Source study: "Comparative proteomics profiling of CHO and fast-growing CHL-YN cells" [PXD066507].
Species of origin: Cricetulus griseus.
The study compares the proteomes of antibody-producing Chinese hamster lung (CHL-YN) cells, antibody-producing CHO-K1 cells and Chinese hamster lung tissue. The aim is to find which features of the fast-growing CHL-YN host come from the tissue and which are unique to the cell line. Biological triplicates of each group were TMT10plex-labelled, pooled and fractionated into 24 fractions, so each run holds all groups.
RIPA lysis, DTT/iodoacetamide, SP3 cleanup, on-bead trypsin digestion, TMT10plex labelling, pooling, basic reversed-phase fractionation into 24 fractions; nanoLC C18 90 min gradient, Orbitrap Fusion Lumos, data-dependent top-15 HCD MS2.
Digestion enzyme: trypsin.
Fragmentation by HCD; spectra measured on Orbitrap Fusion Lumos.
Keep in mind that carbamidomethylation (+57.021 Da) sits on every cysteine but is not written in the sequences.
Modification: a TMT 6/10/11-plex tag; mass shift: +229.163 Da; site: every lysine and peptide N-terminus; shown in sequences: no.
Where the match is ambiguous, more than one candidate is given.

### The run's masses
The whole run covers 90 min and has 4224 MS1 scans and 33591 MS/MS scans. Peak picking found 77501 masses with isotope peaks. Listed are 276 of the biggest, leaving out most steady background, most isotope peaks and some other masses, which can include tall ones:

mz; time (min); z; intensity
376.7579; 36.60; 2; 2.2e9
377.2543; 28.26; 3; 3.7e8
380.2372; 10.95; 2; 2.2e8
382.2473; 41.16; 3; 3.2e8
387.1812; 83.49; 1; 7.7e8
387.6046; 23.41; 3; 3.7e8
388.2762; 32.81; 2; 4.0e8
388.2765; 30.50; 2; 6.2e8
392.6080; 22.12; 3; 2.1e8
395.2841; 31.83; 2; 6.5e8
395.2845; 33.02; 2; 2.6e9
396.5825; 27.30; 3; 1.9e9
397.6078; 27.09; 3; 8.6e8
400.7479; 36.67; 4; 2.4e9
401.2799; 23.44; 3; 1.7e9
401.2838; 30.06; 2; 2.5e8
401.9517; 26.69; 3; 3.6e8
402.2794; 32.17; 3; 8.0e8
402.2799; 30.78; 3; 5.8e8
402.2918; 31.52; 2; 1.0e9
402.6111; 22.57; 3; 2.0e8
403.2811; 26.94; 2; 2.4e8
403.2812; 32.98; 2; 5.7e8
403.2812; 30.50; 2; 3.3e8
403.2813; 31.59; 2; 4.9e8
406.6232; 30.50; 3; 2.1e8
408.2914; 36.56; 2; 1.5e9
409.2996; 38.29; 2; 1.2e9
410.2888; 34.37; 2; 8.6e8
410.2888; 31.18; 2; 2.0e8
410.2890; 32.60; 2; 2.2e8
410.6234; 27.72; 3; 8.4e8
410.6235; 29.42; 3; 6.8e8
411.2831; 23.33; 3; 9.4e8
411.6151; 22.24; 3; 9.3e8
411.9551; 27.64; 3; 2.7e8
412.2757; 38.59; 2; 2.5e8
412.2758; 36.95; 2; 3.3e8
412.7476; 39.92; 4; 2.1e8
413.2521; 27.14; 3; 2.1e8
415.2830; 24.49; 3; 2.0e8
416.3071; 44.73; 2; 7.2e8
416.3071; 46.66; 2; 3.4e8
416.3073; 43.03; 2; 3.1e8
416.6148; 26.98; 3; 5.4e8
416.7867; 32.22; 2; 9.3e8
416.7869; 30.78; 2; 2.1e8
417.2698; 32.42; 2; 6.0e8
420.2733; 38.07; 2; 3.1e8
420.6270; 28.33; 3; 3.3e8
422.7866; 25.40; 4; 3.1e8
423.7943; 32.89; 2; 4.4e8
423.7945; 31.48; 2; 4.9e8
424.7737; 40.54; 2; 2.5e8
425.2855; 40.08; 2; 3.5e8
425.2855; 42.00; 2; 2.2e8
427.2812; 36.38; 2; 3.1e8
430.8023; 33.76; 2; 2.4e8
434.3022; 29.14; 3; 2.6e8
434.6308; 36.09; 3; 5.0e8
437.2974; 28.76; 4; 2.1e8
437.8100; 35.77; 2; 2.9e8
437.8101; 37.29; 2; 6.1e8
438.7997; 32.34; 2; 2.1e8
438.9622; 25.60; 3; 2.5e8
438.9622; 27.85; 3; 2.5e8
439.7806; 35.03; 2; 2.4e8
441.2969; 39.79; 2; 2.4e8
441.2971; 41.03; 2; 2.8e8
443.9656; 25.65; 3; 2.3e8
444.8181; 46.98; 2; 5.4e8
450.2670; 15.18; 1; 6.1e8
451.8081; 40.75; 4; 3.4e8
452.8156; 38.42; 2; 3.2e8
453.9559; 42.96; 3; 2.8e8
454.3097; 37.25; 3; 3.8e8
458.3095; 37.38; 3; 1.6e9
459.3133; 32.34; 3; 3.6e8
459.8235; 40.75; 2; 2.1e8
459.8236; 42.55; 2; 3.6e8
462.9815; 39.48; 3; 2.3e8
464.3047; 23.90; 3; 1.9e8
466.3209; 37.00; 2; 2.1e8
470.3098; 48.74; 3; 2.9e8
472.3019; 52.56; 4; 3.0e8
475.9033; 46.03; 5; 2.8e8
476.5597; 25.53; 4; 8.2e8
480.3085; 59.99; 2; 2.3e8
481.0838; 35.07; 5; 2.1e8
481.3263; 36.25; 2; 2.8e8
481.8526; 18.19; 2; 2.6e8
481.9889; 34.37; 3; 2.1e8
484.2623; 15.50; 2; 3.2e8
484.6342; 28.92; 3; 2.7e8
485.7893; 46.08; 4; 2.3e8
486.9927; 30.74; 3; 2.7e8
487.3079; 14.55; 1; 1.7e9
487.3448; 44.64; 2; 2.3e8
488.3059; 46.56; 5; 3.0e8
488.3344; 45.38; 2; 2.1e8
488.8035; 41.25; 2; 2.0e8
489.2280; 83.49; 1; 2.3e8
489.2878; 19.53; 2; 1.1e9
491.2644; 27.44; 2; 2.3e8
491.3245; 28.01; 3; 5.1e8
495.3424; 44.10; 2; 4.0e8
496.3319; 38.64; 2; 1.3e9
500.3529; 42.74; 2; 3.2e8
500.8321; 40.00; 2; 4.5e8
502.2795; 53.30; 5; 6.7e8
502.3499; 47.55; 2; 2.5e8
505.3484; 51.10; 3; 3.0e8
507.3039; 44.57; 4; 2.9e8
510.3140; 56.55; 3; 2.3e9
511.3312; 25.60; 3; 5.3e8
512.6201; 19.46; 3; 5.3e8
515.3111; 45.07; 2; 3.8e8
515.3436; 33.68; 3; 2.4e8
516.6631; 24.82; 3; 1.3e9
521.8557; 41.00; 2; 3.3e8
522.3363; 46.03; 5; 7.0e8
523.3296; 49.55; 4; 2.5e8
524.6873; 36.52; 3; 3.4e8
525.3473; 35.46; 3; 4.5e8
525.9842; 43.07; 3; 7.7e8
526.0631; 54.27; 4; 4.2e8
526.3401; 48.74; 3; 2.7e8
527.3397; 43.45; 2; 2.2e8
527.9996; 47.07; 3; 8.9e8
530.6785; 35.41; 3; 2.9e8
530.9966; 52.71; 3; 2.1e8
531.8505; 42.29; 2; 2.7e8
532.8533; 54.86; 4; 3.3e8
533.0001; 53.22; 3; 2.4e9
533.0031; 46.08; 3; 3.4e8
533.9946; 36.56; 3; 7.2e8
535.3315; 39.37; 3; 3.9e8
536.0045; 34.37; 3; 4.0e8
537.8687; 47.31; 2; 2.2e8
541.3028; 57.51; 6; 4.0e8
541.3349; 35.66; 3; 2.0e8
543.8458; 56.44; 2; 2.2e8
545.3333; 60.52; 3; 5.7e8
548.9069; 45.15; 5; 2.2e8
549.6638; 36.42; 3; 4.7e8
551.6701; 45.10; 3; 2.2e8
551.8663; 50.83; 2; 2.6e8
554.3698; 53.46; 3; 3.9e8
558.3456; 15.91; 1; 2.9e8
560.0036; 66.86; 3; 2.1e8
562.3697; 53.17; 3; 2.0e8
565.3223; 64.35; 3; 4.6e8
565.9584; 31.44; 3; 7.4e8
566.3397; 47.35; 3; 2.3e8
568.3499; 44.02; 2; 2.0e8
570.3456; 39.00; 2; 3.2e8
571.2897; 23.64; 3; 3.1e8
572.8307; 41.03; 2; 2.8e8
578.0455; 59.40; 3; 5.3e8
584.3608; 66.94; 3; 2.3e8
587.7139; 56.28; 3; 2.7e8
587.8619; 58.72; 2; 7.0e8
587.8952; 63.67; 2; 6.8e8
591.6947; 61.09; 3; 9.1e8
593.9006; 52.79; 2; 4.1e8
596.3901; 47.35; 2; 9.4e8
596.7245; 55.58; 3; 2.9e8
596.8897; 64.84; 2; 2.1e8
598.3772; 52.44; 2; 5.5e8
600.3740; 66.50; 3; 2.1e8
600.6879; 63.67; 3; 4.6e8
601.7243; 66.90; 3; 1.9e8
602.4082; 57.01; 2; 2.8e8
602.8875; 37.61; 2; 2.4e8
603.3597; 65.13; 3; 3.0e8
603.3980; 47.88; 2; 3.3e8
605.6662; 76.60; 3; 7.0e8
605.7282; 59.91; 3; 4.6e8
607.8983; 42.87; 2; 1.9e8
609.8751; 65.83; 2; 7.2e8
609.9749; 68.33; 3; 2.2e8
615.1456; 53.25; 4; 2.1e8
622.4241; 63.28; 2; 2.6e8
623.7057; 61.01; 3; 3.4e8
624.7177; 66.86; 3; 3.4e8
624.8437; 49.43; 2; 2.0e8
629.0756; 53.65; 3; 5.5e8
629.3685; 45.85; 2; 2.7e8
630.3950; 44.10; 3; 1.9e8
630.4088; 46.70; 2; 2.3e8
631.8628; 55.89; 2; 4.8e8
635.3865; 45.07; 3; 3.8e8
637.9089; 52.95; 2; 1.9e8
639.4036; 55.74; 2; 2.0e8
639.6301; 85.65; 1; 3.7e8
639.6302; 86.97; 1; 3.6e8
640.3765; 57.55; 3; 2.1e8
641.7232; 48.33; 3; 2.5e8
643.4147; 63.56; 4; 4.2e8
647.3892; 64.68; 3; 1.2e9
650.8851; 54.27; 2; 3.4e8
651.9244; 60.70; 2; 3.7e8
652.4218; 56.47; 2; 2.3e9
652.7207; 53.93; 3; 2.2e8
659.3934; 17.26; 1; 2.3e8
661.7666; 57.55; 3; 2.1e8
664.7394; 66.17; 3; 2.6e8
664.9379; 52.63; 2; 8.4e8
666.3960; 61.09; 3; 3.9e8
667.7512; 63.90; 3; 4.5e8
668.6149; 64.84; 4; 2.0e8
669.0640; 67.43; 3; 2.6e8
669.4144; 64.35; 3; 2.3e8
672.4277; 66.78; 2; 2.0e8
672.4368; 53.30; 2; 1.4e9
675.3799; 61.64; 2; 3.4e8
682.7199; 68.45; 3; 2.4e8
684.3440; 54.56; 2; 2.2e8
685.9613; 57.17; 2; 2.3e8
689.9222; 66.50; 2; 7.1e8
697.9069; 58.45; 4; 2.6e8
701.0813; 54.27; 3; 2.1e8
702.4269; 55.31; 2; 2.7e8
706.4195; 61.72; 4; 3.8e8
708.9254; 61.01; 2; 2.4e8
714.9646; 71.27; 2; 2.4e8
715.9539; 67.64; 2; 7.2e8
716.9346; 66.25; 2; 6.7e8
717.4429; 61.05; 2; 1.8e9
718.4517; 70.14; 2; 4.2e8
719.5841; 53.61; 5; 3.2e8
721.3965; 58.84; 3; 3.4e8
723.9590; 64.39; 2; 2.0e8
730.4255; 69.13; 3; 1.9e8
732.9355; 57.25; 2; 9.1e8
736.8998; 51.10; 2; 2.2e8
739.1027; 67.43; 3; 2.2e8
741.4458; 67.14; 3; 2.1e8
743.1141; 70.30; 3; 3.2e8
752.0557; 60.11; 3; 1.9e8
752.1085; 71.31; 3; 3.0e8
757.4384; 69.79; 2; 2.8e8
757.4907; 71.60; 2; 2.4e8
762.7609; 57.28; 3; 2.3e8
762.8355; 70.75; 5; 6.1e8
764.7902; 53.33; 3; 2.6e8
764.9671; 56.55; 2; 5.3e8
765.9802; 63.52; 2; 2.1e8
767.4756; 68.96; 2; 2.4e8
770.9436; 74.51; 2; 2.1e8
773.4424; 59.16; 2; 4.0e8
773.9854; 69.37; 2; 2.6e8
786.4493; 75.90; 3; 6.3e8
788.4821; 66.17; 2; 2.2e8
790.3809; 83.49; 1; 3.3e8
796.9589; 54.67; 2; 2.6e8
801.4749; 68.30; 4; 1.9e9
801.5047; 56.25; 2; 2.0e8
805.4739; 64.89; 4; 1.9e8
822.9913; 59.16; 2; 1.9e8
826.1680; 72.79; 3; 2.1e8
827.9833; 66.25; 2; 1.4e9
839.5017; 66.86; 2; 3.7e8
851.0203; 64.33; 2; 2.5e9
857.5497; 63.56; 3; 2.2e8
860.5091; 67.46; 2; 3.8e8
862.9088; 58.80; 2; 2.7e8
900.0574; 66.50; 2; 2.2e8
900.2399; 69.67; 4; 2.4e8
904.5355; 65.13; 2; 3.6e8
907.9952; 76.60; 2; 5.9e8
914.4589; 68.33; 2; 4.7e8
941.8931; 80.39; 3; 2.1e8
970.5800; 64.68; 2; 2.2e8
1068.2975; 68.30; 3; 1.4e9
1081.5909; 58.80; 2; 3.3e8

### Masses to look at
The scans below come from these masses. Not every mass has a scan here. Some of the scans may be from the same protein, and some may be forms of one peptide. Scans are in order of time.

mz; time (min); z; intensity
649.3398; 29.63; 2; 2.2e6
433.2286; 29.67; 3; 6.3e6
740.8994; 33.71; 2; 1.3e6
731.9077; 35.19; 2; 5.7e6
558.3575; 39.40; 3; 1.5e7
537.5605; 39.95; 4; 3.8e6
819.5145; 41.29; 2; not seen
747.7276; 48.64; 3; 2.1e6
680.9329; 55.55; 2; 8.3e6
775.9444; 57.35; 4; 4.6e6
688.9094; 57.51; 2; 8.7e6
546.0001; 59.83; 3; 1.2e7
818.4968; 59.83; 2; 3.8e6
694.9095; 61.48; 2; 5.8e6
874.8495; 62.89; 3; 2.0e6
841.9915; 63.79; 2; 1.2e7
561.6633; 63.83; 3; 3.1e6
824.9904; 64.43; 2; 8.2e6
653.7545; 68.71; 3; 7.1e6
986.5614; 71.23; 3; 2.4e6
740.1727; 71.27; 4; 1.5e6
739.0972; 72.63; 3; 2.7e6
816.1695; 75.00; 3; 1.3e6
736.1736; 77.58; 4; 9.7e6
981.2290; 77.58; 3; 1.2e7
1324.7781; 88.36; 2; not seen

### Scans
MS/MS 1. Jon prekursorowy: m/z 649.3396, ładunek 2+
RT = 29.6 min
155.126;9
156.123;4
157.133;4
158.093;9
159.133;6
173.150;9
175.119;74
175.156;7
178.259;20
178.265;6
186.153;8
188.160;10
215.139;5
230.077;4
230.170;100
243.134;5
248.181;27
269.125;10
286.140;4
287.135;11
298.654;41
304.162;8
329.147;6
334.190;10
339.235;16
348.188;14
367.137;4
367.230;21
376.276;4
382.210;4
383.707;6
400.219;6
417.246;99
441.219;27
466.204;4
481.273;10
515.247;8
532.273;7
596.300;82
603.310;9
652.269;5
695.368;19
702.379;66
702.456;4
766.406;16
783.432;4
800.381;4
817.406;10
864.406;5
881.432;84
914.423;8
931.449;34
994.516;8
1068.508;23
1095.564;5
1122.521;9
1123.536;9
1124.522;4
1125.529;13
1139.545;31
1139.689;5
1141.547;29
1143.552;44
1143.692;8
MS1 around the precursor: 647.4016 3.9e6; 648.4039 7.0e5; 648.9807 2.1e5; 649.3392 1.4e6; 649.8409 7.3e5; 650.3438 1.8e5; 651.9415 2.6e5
Top hit: HNDVADLER 0.99
Peaks accounted for: 158.093 -> y1-NH3 | 175.119 -> y1 | 215.139 -> internal LE-CO | 230.077 -> internal ND | 230.170 -> cleaved tag | 243.134 -> internal LE | 286.140 -> internal DVA | 287.135 -> y2-NH3 | 304.162 -> y2 | 329.147 -> internal NDV | 339.235 -> a1 | 348.188 -> b4^2 | 367.230 -> b1 | 383.707 -> b5^2 | 400.219 -> y3-NH3 | 417.246 -> y3 | 441.219 -> b6^2 | 481.273 -> b2 | 515.247 -> y4-NH3 | 532.273 -> y4 | 596.300 -> b3 | 603.310 -> y5 | 695.368 -> b4 | 702.379 -> y6 | 766.406 -> b5 | 800.381 -> y7-NH3 | 817.406 -> y7 | 864.406 -> b6-NH3 | 881.432 -> b6 | 914.423 -> y8-NH3 | 931.449 -> y8 | 994.516 -> b7

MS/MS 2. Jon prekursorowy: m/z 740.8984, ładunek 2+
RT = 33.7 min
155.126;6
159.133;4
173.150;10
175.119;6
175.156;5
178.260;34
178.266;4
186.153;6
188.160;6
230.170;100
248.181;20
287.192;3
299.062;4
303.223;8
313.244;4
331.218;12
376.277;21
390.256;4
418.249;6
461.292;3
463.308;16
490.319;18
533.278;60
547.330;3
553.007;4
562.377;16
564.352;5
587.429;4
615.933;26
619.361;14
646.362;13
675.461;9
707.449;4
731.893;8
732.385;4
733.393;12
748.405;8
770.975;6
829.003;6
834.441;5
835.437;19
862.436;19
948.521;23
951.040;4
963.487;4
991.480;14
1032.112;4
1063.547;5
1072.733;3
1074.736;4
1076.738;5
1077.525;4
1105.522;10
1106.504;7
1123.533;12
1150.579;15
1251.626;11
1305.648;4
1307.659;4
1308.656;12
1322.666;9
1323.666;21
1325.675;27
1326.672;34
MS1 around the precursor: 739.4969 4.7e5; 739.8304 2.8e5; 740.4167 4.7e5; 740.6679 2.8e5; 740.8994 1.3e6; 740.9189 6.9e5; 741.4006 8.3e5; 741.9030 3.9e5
Top hit: TSDLSEENK 0.99
Peaks accounted for: 230.170 -> cleaved tag | 303.223 -> a1 | 331.218 -> b1 | 376.277 -> y1 | 390.256 -> a2 | 418.249 -> b2 | 490.319 -> y2 | 533.278 -> b3 | 619.361 -> y3 | 646.362 -> b4 | 731.893 -> parent-H2O^2 | 732.385 -> parent-NH3^2 | 733.393 -> b5 | 748.405 -> y4 | 834.441 -> a6 | 835.437 -> y5 | 862.436 -> b6 | 948.521 -> y6 | 963.487 -> a7 | 991.480 -> b7 | 1063.547 -> y7 | 1077.525 -> a8 | 1105.522 -> b8 | 1150.579 -> y8

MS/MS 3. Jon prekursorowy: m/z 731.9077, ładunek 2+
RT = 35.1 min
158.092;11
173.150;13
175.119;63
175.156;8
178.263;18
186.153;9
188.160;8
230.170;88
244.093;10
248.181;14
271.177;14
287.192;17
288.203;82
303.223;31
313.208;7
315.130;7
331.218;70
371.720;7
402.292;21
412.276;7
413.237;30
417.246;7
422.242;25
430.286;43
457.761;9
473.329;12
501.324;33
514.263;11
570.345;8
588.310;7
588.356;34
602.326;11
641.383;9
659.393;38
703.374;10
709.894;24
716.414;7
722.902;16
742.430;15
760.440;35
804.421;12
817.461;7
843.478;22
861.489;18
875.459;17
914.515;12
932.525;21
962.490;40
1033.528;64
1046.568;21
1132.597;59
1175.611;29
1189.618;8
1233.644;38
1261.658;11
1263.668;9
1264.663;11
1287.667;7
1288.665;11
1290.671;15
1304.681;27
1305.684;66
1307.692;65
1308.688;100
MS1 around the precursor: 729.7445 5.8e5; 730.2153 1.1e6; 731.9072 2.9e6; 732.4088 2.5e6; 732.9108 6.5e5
Top hit: TVASATTANEIR 0.99
Peaks accounted for: 158.092 -> y1-NH3 | 175.119 -> y1 | 230.170 -> cleaved tag | 244.093 -> internal NE | 271.177 -> y2-NH3 | 288.203 -> y2 | 303.223 -> a1 | 315.130 -> internal ANE | 331.218 -> b1 | 402.292 -> a2 | 412.276 -> b2-H2O | 417.246 -> y3 | 430.286 -> b2 | 473.329 -> a3 | 501.324 -> b3 | 514.263 -> y4-NH3 | 570.345 -> b4-H2O | 588.356 -> b4 | 602.326 -> y5 | 641.383 -> b5-H2O | 659.393 -> b5 | 703.374 -> y6 | 722.902 -> parent-H2O^2 | 742.430 -> b6-H2O | 760.440 -> b6 | 804.421 -> y7 | 843.478 -> b7-H2O | 861.489 -> b7 | 875.459 -> y8 | 914.515 -> b8-H2O | 932.525 -> b8 | 962.490 -> y9 | 1033.528 -> y10 | 1046.568 -> b9 | 1132.597 -> y11 | 1175.611 -> b10

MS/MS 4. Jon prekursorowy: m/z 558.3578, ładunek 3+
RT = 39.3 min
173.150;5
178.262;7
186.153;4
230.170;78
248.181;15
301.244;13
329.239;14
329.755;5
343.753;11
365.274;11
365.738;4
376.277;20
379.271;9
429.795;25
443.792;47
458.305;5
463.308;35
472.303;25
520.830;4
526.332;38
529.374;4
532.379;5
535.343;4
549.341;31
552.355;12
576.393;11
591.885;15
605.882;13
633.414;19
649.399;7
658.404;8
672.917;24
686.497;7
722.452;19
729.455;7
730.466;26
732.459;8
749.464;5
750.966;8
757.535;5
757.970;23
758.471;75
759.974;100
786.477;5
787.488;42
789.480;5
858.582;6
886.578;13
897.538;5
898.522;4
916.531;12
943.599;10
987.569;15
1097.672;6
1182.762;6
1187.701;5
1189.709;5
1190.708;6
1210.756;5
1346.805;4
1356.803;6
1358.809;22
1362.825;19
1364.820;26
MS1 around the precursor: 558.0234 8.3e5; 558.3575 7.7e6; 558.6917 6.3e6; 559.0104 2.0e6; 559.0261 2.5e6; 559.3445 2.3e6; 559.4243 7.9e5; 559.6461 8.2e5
Top hit: VKAEGPGLSK 0.99
Peaks accounted for: 230.170 -> cleaved tag | 301.244 -> a1 | 329.239 -> b1 | 343.753 -> b2^2 | 365.738 -> y5^2 | 376.277 -> y1 | 379.271 -> b3^2 | 443.792 -> b4^2 | 463.308 -> y2 | 472.303 -> b5^2 | 520.830 -> b6^2 | 549.341 -> b7^2 | 552.355 -> parent-H2O^3 | 576.393 -> y3 | 605.882 -> b8^2 | 633.414 -> y4 | 649.399 -> b9^2 | 672.917 -> y9^2 | 686.497 -> b2 | 730.466 -> y5 | 757.535 -> b3 | 787.488 -> y6 | 858.582 -> a4 | 886.578 -> b4 | 898.522 -> y7-H2O | 916.531 -> y7 | 943.599 -> b5 | 987.569 -> y8 | 1097.672 -> b7 | 1182.762 -> a8 | 1210.756 -> b8

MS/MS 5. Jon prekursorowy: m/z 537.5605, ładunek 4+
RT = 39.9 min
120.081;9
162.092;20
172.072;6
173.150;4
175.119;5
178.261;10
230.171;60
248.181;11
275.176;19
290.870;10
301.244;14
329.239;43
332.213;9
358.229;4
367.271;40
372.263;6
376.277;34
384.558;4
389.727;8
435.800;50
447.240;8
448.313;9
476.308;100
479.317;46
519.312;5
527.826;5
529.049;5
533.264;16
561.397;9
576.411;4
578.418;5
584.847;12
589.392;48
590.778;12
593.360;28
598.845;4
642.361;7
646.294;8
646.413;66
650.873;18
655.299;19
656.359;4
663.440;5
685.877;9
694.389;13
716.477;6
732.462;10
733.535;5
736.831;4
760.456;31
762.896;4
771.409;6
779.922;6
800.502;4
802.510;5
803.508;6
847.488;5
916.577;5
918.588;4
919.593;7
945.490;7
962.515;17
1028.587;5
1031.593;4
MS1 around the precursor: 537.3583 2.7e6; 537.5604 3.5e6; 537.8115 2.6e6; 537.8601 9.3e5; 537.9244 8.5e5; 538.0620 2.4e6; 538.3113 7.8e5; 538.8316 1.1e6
Top hit: VFLGNSDNNSHKK 0.99
Peaks accounted for: 120.081 -> immonium F | 172.072 -> internal GN | 230.171 -> cleaved tag | 290.870 -> y3^3 | 301.244 -> a1 | 329.239 -> b1 | 367.271 -> y2^2 | 376.277 -> y1 | 435.800 -> y3^2 | 448.313 -> a2 | 476.308 -> b2 | 479.317 -> y4^2 | 527.826 -> y5-NH3^2 | 561.397 -> a3 | 584.847 -> y6-NH3^2 | 589.392 -> b3 | 593.360 -> y6^2 | 642.361 -> y7-NH3^2 | 646.413 -> b4 | 650.873 -> y7^2 | 685.877 -> y8-NH3^2 | 694.389 -> y8^2 | 732.462 -> a5 | 733.535 -> y2 | 760.456 -> b5 | 771.409 -> y10-NH3^2 | 779.922 -> y10^2 | 847.488 -> b6 | 945.490 -> b7-NH3 | 962.515 -> b7

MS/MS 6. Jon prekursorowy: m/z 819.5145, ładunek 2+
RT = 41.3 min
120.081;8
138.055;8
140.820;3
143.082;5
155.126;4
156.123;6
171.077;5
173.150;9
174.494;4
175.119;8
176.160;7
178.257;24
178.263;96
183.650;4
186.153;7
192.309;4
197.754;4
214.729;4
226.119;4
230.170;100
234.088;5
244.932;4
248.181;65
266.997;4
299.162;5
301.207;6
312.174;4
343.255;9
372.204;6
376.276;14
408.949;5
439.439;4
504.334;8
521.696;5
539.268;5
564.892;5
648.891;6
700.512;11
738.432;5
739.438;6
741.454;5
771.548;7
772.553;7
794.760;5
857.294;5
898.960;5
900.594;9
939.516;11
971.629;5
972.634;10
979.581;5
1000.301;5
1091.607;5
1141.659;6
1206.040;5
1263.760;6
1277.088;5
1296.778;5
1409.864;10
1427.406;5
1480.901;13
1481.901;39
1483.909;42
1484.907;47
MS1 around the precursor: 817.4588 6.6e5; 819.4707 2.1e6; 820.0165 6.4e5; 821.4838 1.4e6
Top hit: LKAEAYQK 0.90
Peaks accounted for: 230.170 -> cleaved tag | 343.255 -> b1 | 376.276 -> y1 | 504.334 -> y2 | 700.512 -> b2 | 738.432 -> y4 | 771.548 -> b3 | 900.594 -> b4 | 971.629 -> b5

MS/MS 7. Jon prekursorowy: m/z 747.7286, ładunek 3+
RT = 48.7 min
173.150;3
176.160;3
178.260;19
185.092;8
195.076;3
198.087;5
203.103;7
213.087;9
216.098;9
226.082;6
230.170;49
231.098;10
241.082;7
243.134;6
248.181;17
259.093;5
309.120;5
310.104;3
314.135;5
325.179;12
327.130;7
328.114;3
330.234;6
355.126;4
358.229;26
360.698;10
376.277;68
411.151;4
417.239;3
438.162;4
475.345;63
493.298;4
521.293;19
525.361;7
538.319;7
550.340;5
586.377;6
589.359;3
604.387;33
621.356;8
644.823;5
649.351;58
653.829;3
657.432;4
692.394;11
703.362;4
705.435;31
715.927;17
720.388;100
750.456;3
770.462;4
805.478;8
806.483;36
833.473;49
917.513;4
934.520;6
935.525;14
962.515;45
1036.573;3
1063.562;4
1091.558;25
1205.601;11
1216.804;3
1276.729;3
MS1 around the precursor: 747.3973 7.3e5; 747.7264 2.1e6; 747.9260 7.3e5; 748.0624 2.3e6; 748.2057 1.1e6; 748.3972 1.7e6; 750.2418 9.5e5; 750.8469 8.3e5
Top hit: QYQALEENTETTEVK 0.99
Peaks accounted for: 185.092 -> internal TT-H2O | 198.087 -> internal NT-H2O | 203.103 -> internal TT | 213.087 -> internal TE-H2O | 216.098 -> internal NT | 230.170 -> cleaved tag | 231.098 -> internal TE | 241.082 -> internal EE-H2O | 243.134 -> internal LE | 259.093 -> internal EE | 330.234 -> a1 | 358.229 -> b1 | 376.277 -> y1 | 475.345 -> y2 | 493.298 -> a2 | 521.293 -> b2 | 586.377 -> y3-H2O | 604.387 -> y3 | 621.356 -> a3 | 649.351 -> b3 | 692.394 -> a4 | 703.362 -> b4-NH3 | 705.435 -> y4 | 720.388 -> b4 | 805.478 -> a5 | 806.483 -> y5 | 833.473 -> b5 | 917.513 -> y6-H2O | 934.520 -> a6 | 935.525 -> y6 | 962.515 -> b6 | 1036.573 -> y7 | 1063.562 -> a7 | 1091.558 -> b7 | 1205.601 -> b8

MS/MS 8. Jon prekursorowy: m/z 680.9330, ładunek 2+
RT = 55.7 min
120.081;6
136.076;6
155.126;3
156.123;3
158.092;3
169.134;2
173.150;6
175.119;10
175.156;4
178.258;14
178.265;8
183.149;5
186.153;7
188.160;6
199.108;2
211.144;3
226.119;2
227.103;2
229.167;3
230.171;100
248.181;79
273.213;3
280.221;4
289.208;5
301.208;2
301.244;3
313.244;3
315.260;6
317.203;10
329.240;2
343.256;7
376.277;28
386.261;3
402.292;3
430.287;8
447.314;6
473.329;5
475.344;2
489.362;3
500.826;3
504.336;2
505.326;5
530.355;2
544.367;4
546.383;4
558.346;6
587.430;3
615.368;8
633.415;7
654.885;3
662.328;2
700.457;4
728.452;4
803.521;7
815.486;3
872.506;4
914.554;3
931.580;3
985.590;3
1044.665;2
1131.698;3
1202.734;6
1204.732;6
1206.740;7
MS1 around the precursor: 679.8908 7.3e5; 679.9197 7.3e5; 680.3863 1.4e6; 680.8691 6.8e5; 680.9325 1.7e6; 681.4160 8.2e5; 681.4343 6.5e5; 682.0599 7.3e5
Top hit: SLQGISGLK 0.99
Peaks accounted for: 230.171 -> cleaved tag | 289.208 -> a1 | 317.203 -> b1 | 376.277 -> y1 | 402.292 -> a2 | 430.287 -> b2 | 489.362 -> y2 | 530.355 -> a3 | 546.383 -> y3 | 558.346 -> b3 | 615.368 -> b4 | 633.415 -> y4 | 700.457 -> a5 | 728.452 -> b5 | 803.521 -> y6 | 815.486 -> b6 | 872.506 -> b7 | 914.554 -> y7-NH3 | 931.580 -> y7 | 985.590 -> b8 | 1044.665 -> y8

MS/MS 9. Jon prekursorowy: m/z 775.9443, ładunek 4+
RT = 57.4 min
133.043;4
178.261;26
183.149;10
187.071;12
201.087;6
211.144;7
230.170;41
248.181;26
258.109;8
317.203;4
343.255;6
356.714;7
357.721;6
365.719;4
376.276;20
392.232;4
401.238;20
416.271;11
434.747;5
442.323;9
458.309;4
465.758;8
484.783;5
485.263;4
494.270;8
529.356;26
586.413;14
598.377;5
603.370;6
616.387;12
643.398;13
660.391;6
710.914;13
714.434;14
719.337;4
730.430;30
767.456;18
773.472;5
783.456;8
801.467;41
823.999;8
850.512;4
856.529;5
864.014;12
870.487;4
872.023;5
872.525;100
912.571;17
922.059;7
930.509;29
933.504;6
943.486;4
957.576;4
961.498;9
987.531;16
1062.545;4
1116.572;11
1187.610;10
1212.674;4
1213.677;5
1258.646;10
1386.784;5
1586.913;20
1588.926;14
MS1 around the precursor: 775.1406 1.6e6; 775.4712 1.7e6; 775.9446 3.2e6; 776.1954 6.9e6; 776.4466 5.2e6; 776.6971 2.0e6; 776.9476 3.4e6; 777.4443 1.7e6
Top hit: SVLSNAEGEAAVPILTNHRPTQPLK 0.99
Peaks accounted for: 183.149 -> internal PI-CO | 187.071 -> internal EG | 201.087 -> internal AE | 211.144 -> internal PI | 230.170 -> cleaved tag | 258.109 -> internal AEG | 317.203 -> b1 | 376.276 -> y1 | 416.271 -> b2 | 529.356 -> b3 | 586.413 -> y3 | 598.377 -> b4-H2O | 603.370 -> y8^2 | 616.387 -> b4 | 660.391 -> y9^2 | 710.914 -> y10^2 | 730.430 -> b5 | 767.456 -> y11^2 | 773.472 -> a6 | 783.456 -> b6-H2O | 801.467 -> b6 | 823.999 -> y12^2 | 864.014 -> y13-NH3^2 | 872.525 -> y13^2 | 912.571 -> y6 | 922.059 -> y14^2 | 930.509 -> b7 | 957.576 -> y15^2 | 987.531 -> b8 | 1116.572 -> b9 | 1187.610 -> b10 | 1258.646 -> b11

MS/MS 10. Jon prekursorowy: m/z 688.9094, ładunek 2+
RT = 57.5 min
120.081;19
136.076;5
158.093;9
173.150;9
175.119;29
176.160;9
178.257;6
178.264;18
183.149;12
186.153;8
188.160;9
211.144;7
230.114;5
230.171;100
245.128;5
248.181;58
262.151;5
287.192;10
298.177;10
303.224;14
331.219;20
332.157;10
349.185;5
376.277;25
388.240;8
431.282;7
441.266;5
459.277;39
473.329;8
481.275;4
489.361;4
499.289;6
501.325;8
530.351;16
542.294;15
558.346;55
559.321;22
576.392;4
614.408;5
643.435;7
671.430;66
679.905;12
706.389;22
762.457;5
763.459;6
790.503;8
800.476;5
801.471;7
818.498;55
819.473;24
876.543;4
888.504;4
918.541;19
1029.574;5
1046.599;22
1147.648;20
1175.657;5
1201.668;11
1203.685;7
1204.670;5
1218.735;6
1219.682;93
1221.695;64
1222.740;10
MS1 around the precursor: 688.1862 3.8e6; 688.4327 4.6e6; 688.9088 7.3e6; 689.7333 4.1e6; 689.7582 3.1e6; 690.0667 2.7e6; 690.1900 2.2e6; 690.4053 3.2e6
Top hit: TQVIFPISSR 0.99
Peaks accounted for: 120.081 -> immonium F | 158.093 -> y1-NH3 | 175.119 -> y1 | 183.149 -> internal PI-CO | 211.144 -> internal PI | 230.171 -> cleaved tag | 245.128 -> internal FP | 262.151 -> y2 | 298.177 -> internal PIS | 303.224 -> a1 | 331.219 -> b1 | 332.157 -> y3-NH3 | 349.185 -> y3 | 431.282 -> a2 | 441.266 -> b2-H2O | 459.277 -> b2 | 530.351 -> a3 | 542.294 -> y5-NH3 | 558.346 -> b3 | 559.321 -> y5 | 643.435 -> a4 | 671.430 -> b4 | 679.905 -> parent-H2O^2 | 706.389 -> y6 | 790.503 -> a5 | 801.471 -> b5-NH3 | 818.498 -> b5 | 819.473 -> y7 | 918.541 -> y8 | 1029.574 -> y9-NH3 | 1046.599 -> y9

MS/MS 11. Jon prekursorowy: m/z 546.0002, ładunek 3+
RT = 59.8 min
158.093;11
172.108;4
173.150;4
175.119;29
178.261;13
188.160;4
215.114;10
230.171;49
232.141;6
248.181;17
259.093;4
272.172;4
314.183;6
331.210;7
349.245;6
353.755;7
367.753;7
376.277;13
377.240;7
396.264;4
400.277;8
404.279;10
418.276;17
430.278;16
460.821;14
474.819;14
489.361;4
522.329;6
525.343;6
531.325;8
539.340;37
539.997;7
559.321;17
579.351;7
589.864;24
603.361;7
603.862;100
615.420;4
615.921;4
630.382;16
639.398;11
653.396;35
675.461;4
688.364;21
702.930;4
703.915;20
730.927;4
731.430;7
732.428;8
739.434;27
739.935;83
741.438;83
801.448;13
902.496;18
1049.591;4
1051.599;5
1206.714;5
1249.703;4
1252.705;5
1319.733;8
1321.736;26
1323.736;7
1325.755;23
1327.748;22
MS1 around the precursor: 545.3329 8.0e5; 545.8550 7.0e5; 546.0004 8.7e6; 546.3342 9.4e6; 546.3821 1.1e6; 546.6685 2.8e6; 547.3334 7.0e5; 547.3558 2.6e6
Top hit: FKTIEEVVGR 0.99
Peaks accounted for: 158.093 -> y1-NH3 | 175.119 -> y1 | 215.114 -> y2-NH3 | 230.171 -> cleaved tag | 232.141 -> y2 | 259.093 -> internal EE | 314.183 -> y3-NH3 | 331.210 -> y3 | 349.245 -> a1 | 367.753 -> b2^2 | 377.240 -> b1 | 418.276 -> b3^2 | 430.278 -> y4 | 474.819 -> b4^2 | 539.340 -> b5^2 | 539.997 -> parent-H2O^3 | 559.321 -> y5 | 603.862 -> b6^2 | 630.382 -> y9^2 | 653.396 -> b7^2 | 688.364 -> y6 | 702.930 -> b8^2 | 801.448 -> y7 | 902.496 -> y8 | 1206.714 -> b6

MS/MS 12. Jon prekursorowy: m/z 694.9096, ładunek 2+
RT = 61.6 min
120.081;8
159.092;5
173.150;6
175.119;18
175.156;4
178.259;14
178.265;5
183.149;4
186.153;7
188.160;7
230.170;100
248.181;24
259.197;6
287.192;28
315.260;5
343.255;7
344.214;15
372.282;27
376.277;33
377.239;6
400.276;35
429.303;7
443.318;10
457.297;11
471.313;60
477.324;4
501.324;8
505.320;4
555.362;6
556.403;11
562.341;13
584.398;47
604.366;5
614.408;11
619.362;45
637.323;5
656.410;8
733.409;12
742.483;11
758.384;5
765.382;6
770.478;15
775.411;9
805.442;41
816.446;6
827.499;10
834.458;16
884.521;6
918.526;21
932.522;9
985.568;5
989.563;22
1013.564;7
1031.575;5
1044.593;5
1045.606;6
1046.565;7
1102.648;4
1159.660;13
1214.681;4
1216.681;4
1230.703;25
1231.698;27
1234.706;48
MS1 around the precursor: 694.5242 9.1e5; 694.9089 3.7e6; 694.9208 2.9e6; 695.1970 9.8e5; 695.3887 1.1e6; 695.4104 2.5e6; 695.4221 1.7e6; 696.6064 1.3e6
Top hit: NIFETPIVAR 0.90
Peaks accounted for: 120.081 -> immonium F | 175.119 -> y1 | 230.170 -> cleaved tag | 344.214 -> b1 | 429.303 -> a2 | 457.297 -> b2 | 555.362 -> y5 | 604.366 -> b3 | 656.410 -> y6 | 733.409 -> b4 | 816.446 -> b5-H2O | 834.458 -> b5 | 932.522 -> y8 | 1044.593 -> b7 | 1045.606 -> y9
Probable co-eluting peptide: GIALWGGEK, charge 2, m/z 694.92; its peaks: 376.277 -> y1 | 400.276 -> b2 | 471.313 -> b3 | 505.320 -> y2 | 562.341 -> y3 | 584.398 -> b4 | 619.362 -> y4 | 770.478 -> b5 | 805.442 -> y5 | 827.499 -> b6 | 884.521 -> b7 | 918.526 -> y6 | 989.563 -> y7 | 1013.564 -> b8 | 1102.648 -> y8

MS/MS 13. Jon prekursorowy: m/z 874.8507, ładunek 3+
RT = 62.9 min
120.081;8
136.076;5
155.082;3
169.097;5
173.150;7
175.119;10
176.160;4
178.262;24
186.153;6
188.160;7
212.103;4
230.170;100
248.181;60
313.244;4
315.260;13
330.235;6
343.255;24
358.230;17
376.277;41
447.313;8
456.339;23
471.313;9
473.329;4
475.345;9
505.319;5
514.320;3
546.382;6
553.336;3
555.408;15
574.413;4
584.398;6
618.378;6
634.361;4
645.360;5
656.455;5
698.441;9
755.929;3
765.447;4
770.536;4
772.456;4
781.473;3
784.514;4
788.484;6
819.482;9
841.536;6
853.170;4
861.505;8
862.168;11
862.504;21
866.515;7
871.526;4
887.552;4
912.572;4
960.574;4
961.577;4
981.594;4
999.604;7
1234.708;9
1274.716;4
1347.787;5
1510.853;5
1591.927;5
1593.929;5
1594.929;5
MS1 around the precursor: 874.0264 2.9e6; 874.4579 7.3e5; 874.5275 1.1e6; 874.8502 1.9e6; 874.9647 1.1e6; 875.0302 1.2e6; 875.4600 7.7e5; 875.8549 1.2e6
Top hit: LLVTQGASIYIENKEEK 0.99
Peaks accounted for: 136.076 -> immonium Y | 230.170 -> cleaved tag | 315.260 -> a1 | 343.255 -> b1 | 376.277 -> y1 | 456.339 -> b2 | 505.319 -> y2 | 553.336 -> y5^2 | 555.408 -> b3 | 634.361 -> y3 | 656.455 -> b4 | 755.929 -> y8^2 | 784.514 -> b5 | 841.536 -> b6 | 912.572 -> b7 | 981.594 -> b8-H2O | 999.604 -> b8 | 1234.708 -> y6 | 1347.787 -> y7 | 1510.853 -> y8

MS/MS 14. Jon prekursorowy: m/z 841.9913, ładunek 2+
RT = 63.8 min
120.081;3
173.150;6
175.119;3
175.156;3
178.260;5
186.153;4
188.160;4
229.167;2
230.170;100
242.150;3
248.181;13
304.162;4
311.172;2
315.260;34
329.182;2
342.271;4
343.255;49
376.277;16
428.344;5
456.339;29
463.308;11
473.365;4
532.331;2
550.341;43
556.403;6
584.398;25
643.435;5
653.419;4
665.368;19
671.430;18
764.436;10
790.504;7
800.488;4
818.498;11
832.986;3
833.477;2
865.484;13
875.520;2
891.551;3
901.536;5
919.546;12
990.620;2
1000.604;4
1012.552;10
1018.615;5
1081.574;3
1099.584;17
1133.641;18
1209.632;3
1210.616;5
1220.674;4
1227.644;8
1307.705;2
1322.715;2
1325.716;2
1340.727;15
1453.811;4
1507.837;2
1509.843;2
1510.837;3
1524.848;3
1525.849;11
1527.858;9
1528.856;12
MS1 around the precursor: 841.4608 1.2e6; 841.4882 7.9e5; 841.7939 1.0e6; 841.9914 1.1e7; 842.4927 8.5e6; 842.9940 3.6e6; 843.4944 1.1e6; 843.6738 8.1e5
Top hit: ILQSFTVDSSK 0.99
Peaks accounted for: 120.081 -> immonium F | 230.170 -> cleaved tag | 242.150 -> internal LQ | 311.172 -> internal LQS-H2O | 315.260 -> a1 | 329.182 -> internal LQS | 343.255 -> b1 | 376.277 -> y1 | 428.344 -> a2 | 456.339 -> b2 | 463.308 -> y2 | 532.331 -> y3-H2O | 550.341 -> y3 | 556.403 -> a3 | 584.398 -> b3 | 643.435 -> a4 | 653.419 -> b4-H2O | 665.368 -> y4 | 671.430 -> b4 | 764.436 -> y5 | 790.504 -> a5 | 800.488 -> b5-H2O | 818.498 -> b5 | 832.986 -> parent-H2O^2 | 833.477 -> parent-NH3^2 | 865.484 -> y6 | 891.551 -> a6 | 901.536 -> b6-H2O | 919.546 -> b6 | 990.620 -> a7 | 1000.604 -> b7-H2O | 1012.552 -> y7 | 1018.615 -> b7 | 1081.574 -> y8-H2O | 1099.584 -> y8 | 1133.641 -> b8 | 1209.632 -> y9-H2O | 1210.616 -> y9-NH3 | 1220.674 -> b9 | 1227.644 -> y9 | 1307.705 -> b10 | 1322.715 -> y10-H2O | 1340.727 -> y10

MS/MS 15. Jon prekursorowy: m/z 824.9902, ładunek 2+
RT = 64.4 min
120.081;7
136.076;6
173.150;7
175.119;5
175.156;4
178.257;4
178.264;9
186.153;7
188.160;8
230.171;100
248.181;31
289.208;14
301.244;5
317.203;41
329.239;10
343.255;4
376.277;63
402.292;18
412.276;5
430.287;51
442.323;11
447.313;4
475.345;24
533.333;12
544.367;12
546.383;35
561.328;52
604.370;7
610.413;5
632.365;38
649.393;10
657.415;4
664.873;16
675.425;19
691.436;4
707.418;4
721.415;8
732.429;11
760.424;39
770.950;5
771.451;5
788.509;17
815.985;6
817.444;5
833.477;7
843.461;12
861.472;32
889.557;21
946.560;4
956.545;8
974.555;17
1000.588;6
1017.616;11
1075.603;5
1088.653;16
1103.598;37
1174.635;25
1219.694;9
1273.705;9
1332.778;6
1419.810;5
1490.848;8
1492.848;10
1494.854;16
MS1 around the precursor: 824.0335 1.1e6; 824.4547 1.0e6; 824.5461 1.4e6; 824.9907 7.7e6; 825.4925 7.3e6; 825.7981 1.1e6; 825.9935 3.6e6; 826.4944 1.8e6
Top hit: SLMAQTLEAVK 0.99
Peaks accounted for: 230.171 -> cleaved tag | 289.208 -> a1 | 317.203 -> b1 | 376.277 -> y1 | 402.292 -> a2 | 412.276 -> b2-H2O | 430.287 -> b2 | 475.345 -> y2 | 533.333 -> a3 | 546.383 -> y3 | 561.328 -> b3 | 604.370 -> a4 | 632.365 -> b4 | 657.415 -> y4-H2O | 675.425 -> y4 | 732.429 -> a5 | 760.424 -> b5 | 788.509 -> y5 | 815.985 -> parent-H2O^2 | 833.477 -> a6 | 843.461 -> b6-H2O | 861.472 -> b6 | 889.557 -> y6 | 946.560 -> a7 | 956.545 -> b7-H2O | 974.555 -> b7 | 1000.588 -> y7-NH3 | 1017.616 -> y7 | 1075.603 -> a8 | 1088.653 -> y8 | 1103.598 -> b8 | 1174.635 -> b9 | 1219.694 -> y9 | 1273.705 -> b10 | 1332.778 -> y10

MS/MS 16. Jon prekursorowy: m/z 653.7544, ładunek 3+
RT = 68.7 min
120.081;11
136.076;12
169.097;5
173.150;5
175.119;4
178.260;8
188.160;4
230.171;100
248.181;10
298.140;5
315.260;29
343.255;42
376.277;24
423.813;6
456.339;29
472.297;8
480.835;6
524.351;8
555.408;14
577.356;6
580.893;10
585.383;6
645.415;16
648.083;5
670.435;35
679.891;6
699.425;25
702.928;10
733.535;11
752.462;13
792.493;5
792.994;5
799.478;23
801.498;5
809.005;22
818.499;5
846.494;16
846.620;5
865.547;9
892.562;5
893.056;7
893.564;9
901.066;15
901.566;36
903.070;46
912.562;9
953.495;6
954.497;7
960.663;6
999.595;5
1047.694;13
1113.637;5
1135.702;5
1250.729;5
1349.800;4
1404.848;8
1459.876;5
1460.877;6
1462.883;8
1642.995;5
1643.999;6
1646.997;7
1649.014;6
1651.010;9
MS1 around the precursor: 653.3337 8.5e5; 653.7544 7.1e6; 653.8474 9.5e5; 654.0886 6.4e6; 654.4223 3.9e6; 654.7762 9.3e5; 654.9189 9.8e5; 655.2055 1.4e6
Top hit: ILVDELSNLKK 0.99
Peaks accounted for: 230.171 -> cleaved tag | 315.260 -> a1 | 343.255 -> b1 | 376.277 -> y1 | 423.813 -> y3^2 | 456.339 -> b2 | 480.835 -> y4^2 | 524.351 -> y5^2 | 555.408 -> b3 | 580.893 -> y6^2 | 645.415 -> y7^2 | 648.083 -> parent-NH3^3 | 670.435 -> b4 | 702.928 -> y8^2 | 733.535 -> y2 | 752.462 -> y9^2 | 792.493 -> b10^2 | 792.994 -> b10^2 M+1 | 799.478 -> b5 | 809.005 -> y10^2 | 846.620 -> y3 | 912.562 -> b6 | 960.663 -> y4 | 999.595 -> b7 | 1047.694 -> y5 | 1113.637 -> b8 | 1404.848 -> y8

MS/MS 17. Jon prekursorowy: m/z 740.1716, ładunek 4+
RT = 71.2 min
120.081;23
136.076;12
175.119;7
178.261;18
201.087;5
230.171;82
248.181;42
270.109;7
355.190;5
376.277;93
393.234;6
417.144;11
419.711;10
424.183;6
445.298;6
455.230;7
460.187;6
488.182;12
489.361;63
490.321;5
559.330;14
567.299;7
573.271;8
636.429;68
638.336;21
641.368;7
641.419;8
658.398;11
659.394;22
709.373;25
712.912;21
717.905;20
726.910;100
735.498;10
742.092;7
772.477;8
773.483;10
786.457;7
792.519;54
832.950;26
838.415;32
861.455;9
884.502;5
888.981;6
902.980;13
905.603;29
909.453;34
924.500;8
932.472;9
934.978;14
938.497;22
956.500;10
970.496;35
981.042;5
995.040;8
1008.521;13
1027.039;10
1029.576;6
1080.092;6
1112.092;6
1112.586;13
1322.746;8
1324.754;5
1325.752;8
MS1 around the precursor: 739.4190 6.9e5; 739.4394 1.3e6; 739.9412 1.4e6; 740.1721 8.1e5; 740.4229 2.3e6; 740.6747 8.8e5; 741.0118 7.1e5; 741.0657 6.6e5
Top hit: YSSAAEAVSKPDGM[+15.9949]AILGVFLK 0.99
Peaks accounted for: 120.081 -> immonium F | 136.076 -> immonium Y | 201.087 -> internal AE | 230.171 -> cleaved tag | 270.109 -> internal PDG | 376.277 -> y1 | 393.234 -> b1 | 417.144 -> internal PDGM[+15.9949] | 445.298 -> internal SK | 488.182 -> internal PDGM[+15.9949]A | 489.361 -> y2 | 567.299 -> b3 | 636.429 -> y3 | 638.336 -> b4 | 641.419 -> internal VSKP | 709.373 -> b5 | 717.905 -> b10-H2O^2 | 726.910 -> b10^2 | 735.498 -> y4 | 792.519 -> y5 | 832.950 -> b12^2 | 838.415 -> b6 | 861.455 -> b13^2 | 905.603 -> y6 | 909.453 -> b7 | 934.978 -> b14^2 | 970.496 -> b15^2 | 1008.521 -> b8 | 1027.039 -> b16^2 | 1112.092 -> b18^2 | 1112.586 -> b18^2 M+1

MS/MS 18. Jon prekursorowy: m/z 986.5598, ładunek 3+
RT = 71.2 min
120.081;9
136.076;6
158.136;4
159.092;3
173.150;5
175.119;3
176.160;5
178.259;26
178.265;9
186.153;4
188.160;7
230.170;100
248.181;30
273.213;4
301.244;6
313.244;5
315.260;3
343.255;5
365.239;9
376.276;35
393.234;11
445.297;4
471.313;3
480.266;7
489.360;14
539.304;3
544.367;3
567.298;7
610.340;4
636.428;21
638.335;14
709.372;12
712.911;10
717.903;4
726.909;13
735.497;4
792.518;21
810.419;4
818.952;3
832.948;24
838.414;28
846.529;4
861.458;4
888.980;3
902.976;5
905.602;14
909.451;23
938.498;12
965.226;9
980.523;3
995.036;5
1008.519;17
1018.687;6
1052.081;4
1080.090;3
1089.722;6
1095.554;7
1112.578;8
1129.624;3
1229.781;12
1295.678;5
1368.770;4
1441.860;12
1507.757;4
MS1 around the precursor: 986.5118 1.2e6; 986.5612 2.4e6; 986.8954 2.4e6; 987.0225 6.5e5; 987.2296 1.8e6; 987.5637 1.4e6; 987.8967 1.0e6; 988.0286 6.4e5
The same neutral mass as scan 17, in a different charge state and at about the same time. The peaks in common include scan 17's b12^2, b13^2, y1, y2, y3, y4, y5 and y6.
Top hit: YSSAAEAVSKPDGM[+15.9949]AILGVFLK 0.99
Peaks accounted for: 120.081 -> immonium F | 136.076 -> immonium Y | 230.170 -> cleaved tag | 365.239 -> a1 | 376.276 -> y1 | 393.234 -> b1 | 445.297 -> internal SK | 480.266 -> b2 | 489.360 -> y2 | 539.304 -> a3 | 544.367 -> internal VSK | 567.298 -> b3 | 610.340 -> a4 | 636.428 -> y3 | 638.335 -> b4 | 709.372 -> b5 | 717.903 -> b10-H2O^2 | 726.909 -> b10^2 | 735.497 -> y4 | 792.518 -> y5 | 810.419 -> a6 | 832.948 -> b12^2 | 838.414 -> b6 | 861.458 -> b13^2 | 905.602 -> y6 | 909.451 -> b7 | 965.226 -> parent-CH4SO^3 | 980.523 -> a8 | 1008.519 -> b8 | 1018.687 -> y7 | 1089.722 -> y8 | 1095.554 -> b9 | 1229.781 -> y10-CH4SO | 1441.860 -> y12-CH4SO

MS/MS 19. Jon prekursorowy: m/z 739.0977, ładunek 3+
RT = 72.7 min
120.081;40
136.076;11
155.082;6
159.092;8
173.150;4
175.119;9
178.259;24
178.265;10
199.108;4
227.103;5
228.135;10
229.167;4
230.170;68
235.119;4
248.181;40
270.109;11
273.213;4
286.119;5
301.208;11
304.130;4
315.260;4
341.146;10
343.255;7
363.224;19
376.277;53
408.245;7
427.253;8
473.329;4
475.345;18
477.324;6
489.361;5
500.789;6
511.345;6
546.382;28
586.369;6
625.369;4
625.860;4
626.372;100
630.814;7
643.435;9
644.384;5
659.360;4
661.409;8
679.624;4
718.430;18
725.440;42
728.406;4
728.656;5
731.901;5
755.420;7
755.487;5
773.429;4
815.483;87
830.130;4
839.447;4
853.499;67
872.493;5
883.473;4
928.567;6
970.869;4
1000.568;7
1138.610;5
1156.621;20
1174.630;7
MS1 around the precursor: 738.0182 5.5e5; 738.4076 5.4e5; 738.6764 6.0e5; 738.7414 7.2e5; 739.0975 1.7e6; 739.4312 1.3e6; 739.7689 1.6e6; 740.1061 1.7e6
Top hit: APLDVQFSSLLPGDAVK 0.99
Peaks accounted for: 120.081 -> immonium F | 155.082 -> internal PG | 228.135 -> internal VQ | 230.170 -> cleaved tag | 270.109 -> internal PGD | 273.213 -> a1 | 301.208 -> b1 | 341.146 -> internal PGDA | 376.277 -> y1 | 408.245 -> y6^2 | 475.345 -> y2 | 511.345 -> b3 | 546.382 -> y3 | 626.372 -> b4 | 644.384 -> y4-NH3 | 661.409 -> y4 | 718.430 -> y5 | 725.440 -> b5 | 815.483 -> y6 | 853.499 -> b6 | 928.567 -> y7 | 1000.568 -> b7 | 1156.621 -> b9-H2O | 1174.630 -> b9

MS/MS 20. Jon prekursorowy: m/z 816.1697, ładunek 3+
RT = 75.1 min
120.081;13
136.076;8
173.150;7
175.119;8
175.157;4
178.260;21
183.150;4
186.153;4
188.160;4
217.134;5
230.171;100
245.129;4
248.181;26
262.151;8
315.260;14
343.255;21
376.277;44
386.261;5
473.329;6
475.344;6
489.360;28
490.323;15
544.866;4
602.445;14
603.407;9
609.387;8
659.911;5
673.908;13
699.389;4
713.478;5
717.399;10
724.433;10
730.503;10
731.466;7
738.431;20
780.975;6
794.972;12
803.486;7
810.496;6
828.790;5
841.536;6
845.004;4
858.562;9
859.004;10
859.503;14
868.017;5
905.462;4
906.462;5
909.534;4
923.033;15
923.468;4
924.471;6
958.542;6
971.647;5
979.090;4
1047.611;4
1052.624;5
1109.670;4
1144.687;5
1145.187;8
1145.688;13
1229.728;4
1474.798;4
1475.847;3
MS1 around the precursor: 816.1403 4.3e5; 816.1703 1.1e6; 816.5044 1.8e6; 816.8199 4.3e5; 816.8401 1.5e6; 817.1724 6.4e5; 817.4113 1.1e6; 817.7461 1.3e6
Top hit: LFLQKEEELQQILK 0.99
Peaks accounted for: 120.081 -> immonium F | 230.171 -> cleaved tag | 315.260 -> a1 | 343.255 -> b1 | 376.277 -> y1 | 489.360 -> y2 | 490.323 -> b2 | 544.866 -> b5^2 | 602.445 -> y3 | 603.407 -> b3 | 609.387 -> b6^2 | 673.908 -> b7^2 | 713.478 -> y4-NH3 | 730.503 -> y4 | 731.466 -> b4 | 738.431 -> b8^2 | 794.972 -> b9^2 | 810.496 -> parent-NH3^3 | 841.536 -> y5-NH3 | 858.562 -> y5 | 859.004 -> b10^2 | 859.503 -> b10^2 M+1 | 923.033 -> b11^2 | 971.647 -> y6 | 979.090 -> y12^2 | 1052.624 -> y13^2 | 1229.728 -> y8 | 1475.847 -> b8

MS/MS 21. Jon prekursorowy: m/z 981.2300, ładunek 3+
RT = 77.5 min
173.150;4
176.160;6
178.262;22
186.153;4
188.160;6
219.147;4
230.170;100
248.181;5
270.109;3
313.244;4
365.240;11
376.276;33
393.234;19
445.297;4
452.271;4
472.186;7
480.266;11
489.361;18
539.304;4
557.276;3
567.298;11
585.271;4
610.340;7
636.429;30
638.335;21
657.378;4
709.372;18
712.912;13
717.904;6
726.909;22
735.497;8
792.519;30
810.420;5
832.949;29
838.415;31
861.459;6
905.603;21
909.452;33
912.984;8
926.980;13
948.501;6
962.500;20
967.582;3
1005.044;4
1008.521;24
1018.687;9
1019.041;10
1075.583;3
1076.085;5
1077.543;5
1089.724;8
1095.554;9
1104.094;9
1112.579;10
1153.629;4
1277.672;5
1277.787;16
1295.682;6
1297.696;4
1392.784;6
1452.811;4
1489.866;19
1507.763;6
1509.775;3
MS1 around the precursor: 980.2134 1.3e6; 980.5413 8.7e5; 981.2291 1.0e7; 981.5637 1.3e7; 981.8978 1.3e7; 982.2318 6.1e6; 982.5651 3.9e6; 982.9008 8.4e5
Against scan 17, the neutral mass is about 15.99 Da lighter. Recurring here: that scan's b12^2, b13^2, y1, y2, y3, y4, y5 and y6. Shifted by that mass, divided by the ion's charge: scan 17's b14^2 to 926.980, b15^2 to 962.500, b16^2 to 1019.041, b18^2 to 1104.094.
Top hit: YSSAAEAVSKPDGMAILGVFLK 0.99
Peaks accounted for: 230.170 -> cleaved tag | 270.109 -> internal PDG | 365.240 -> a1 | 376.276 -> y1 | 393.234 -> b1 | 445.297 -> internal SK | 452.271 -> a2 | 472.186 -> internal PDGMA | 480.266 -> b2 | 489.361 -> y2 | 539.304 -> a3 | 567.298 -> b3 | 585.271 -> internal PDGMAI | 610.340 -> a4 | 636.429 -> y3 | 638.335 -> b4 | 657.378 -> internal SKPD | 709.372 -> b5 | 717.904 -> b10-H2O^2 | 726.909 -> b10^2 | 735.497 -> y4 | 792.519 -> y5 | 810.420 -> a6 | 832.949 -> b12^2 | 838.415 -> b6 | 861.459 -> b13^2 | 905.603 -> y6 | 909.452 -> b7 | 926.980 -> b14^2 | 962.500 -> b15^2 | 967.582 -> y14^2 | 1008.521 -> b8 | 1018.687 -> y7 | 1019.041 -> b16^2 | 1075.583 -> b17^2 | 1076.085 -> b17^2 M+1 | 1077.543 -> b9-H2O | 1089.724 -> y8 | 1095.554 -> b9 | 1104.094 -> b18^2 | 1153.629 -> b19^2 | 1277.787 -> y10 | 1452.811 -> b10 | 1489.866 -> y12

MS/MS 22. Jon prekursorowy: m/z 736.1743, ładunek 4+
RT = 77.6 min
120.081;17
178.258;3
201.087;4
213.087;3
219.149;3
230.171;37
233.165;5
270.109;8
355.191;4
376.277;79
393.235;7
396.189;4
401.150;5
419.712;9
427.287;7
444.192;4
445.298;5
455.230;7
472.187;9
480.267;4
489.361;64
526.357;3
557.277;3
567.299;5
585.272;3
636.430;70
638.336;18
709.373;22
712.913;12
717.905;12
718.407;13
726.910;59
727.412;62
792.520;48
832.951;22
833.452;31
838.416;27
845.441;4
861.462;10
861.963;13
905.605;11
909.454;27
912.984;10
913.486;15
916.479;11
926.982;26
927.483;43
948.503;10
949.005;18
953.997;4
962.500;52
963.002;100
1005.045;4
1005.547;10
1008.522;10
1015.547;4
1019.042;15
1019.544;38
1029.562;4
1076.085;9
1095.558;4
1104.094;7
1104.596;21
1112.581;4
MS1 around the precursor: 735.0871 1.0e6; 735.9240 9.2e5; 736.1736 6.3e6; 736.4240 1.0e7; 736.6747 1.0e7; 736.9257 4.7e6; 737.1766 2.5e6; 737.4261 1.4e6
The same neutral mass as scan 21, in a different charge state and at about the same time. The peaks in common include that scan's b15^2, b16^2, b18^2, y1, y2, y3, y5 and y6.
Top hit: YSSAAEAVSKPDGMAILGVFLK 0.99
Peaks accounted for: 120.081 -> immonium F | 201.087 -> internal AE | 213.087 -> internal PD | 230.171 -> cleaved tag | 270.109 -> internal PDG | 376.277 -> y1 | 393.235 -> b1 | 401.150 -> internal PDGM | 427.287 -> internal SK-H2O | 445.298 -> internal SK | 472.187 -> internal PDGMA | 480.267 -> b2 | 489.361 -> y2 | 567.299 -> b3 | 585.272 -> internal PDGMAI | 636.430 -> y3 | 638.336 -> b4 | 709.373 -> b5 | 717.905 -> b10-H2O^2 | 718.407 -> b10-H2O^2 M+1 | 726.910 -> b10^2 | 727.412 -> b10^2 M+1 | 792.520 -> y5 | 832.951 -> b12^2 | 833.452 -> b12^2 M+1 | 838.416 -> b6 | 861.462 -> b13^2 | 861.963 -> b13^2 M+1 | 905.605 -> y6 | 909.454 -> b7 | 926.982 -> b14^2 | 927.483 -> b14^2 M+1 | 962.500 -> b15^2 | 963.002 -> b15^2 M+1 | 1008.522 -> b8 | 1019.042 -> b16^2 | 1095.558 -> b9 | 1104.094 -> b18^2

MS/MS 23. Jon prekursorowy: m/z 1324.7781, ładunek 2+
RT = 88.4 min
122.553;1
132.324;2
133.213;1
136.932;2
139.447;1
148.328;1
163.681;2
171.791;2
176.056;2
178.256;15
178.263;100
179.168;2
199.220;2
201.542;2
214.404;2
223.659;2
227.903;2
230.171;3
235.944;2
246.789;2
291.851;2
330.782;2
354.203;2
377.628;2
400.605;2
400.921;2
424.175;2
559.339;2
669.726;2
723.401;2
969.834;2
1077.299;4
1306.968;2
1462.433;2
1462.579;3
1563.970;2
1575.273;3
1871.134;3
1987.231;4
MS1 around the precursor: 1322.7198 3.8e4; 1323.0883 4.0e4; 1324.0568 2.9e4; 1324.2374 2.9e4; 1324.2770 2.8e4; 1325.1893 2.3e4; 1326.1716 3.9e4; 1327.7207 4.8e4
Top hit: unidentified

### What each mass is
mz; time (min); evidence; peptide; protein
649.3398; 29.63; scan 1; HNDVADLER; SPTLC1
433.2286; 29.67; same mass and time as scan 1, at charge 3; HNDVADLER; SPTLC1
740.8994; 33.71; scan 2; TSDLSEENK; Reps1
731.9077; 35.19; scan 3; TVASATTANEIR; Reps1
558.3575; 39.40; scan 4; VKAEGPGLSK; Flnb
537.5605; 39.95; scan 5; VFLGNSDNNSHKK; Mfge8
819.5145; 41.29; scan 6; LKAEAYQK; Flot2
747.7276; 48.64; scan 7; QYQALEENTETTEVK; Asdurf
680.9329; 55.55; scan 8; SLQGISGLK; SPTLC1
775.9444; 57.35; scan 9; SVLSNAEGEAAVPILTNHRPTQPLK; Carbonic anhydrase (A0A061IF07)
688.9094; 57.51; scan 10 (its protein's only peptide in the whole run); TQVIFPISSR; Epb42 (rests on one peptide)
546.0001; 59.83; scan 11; FKTIEEVVGR; aldehyde dehydrogenase (NAD(+)) (A0A061IA65)
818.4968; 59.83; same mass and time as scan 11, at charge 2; FKTIEEVVGR; aldehyde dehydrogenase (NAD(+)) (A0A061IA65)
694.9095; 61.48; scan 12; NIFETPIVAR; Mfge8
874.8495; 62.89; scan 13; LLVTQGASIYIENKEEK; Psmd10
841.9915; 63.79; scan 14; ILQSFTVDSSK; Flnb
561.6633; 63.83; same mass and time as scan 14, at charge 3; ILQSFTVDSSK; Flnb
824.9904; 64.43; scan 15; SLMAQTLEAVK; Mrps7
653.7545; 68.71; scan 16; ILVDELSNLKK; Asdurf
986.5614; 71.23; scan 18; YSSAAEAVSKPDGM[+15.9949]AILGVFLK; Carbonic anhydrase (A0A061IF07)
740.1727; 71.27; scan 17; YSSAAEAVSKPDGM[+15.9949]AILGVFLK; Carbonic anhydrase (A0A061IF07)
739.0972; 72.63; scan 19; APLDVQFSSLLPGDAVK; Flnb
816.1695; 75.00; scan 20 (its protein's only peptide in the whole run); LFLQKEEELQQILK; Mnat1 (rests on one peptide)
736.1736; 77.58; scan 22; YSSAAEAVSKPDGMAILGVFLK; Carbonic anhydrase (A0A061IF07)
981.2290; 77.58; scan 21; YSSAAEAVSKPDGMAILGVFLK; Carbonic anhydrase (A0A061IF07)
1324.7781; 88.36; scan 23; unknown; -

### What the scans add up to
- Scans 1 and 8: 2 peptides of Serine palmitoyltransferase 1 (SPTLC1, O54695). These scans cover residues 211-219 and 376-384 of its 473 residues.
- Scans 2 and 3: 2 peptides of RalBP1 associated Eps domain containing protein (Reps1, A0A8C2MZM2). These scans cover residues 258-269 and 488-496 of its 796 residues.
- Scans 4, 14 and 19: 3 peptides of Filamin, beta (Flnb, G3HFM4). These scans cover residues 848-857, 878-894 and 1439-1449 of its 2602 residues.
- Scans 5 and 12: 2 peptides of Lactadherin isoform X5 (Mfge8, A0A9J7JJT4). These scans cover residues 446-468 of its 490 residues.
- Scans 7 and 16: 2 peptides of ASNSD1 upstream open reading frame protein (Asdurf, A0A9J7FBW0). These scans cover residues 36-46 and 82-96 of its 100 residues.
- Scans 9, 17, 18, 21 and 22: 2 peptides of Carbonic anhydrase (H671_2g6156, A0A061IF07). These scans cover residues 131-152 and 231-255 of its 263 residues.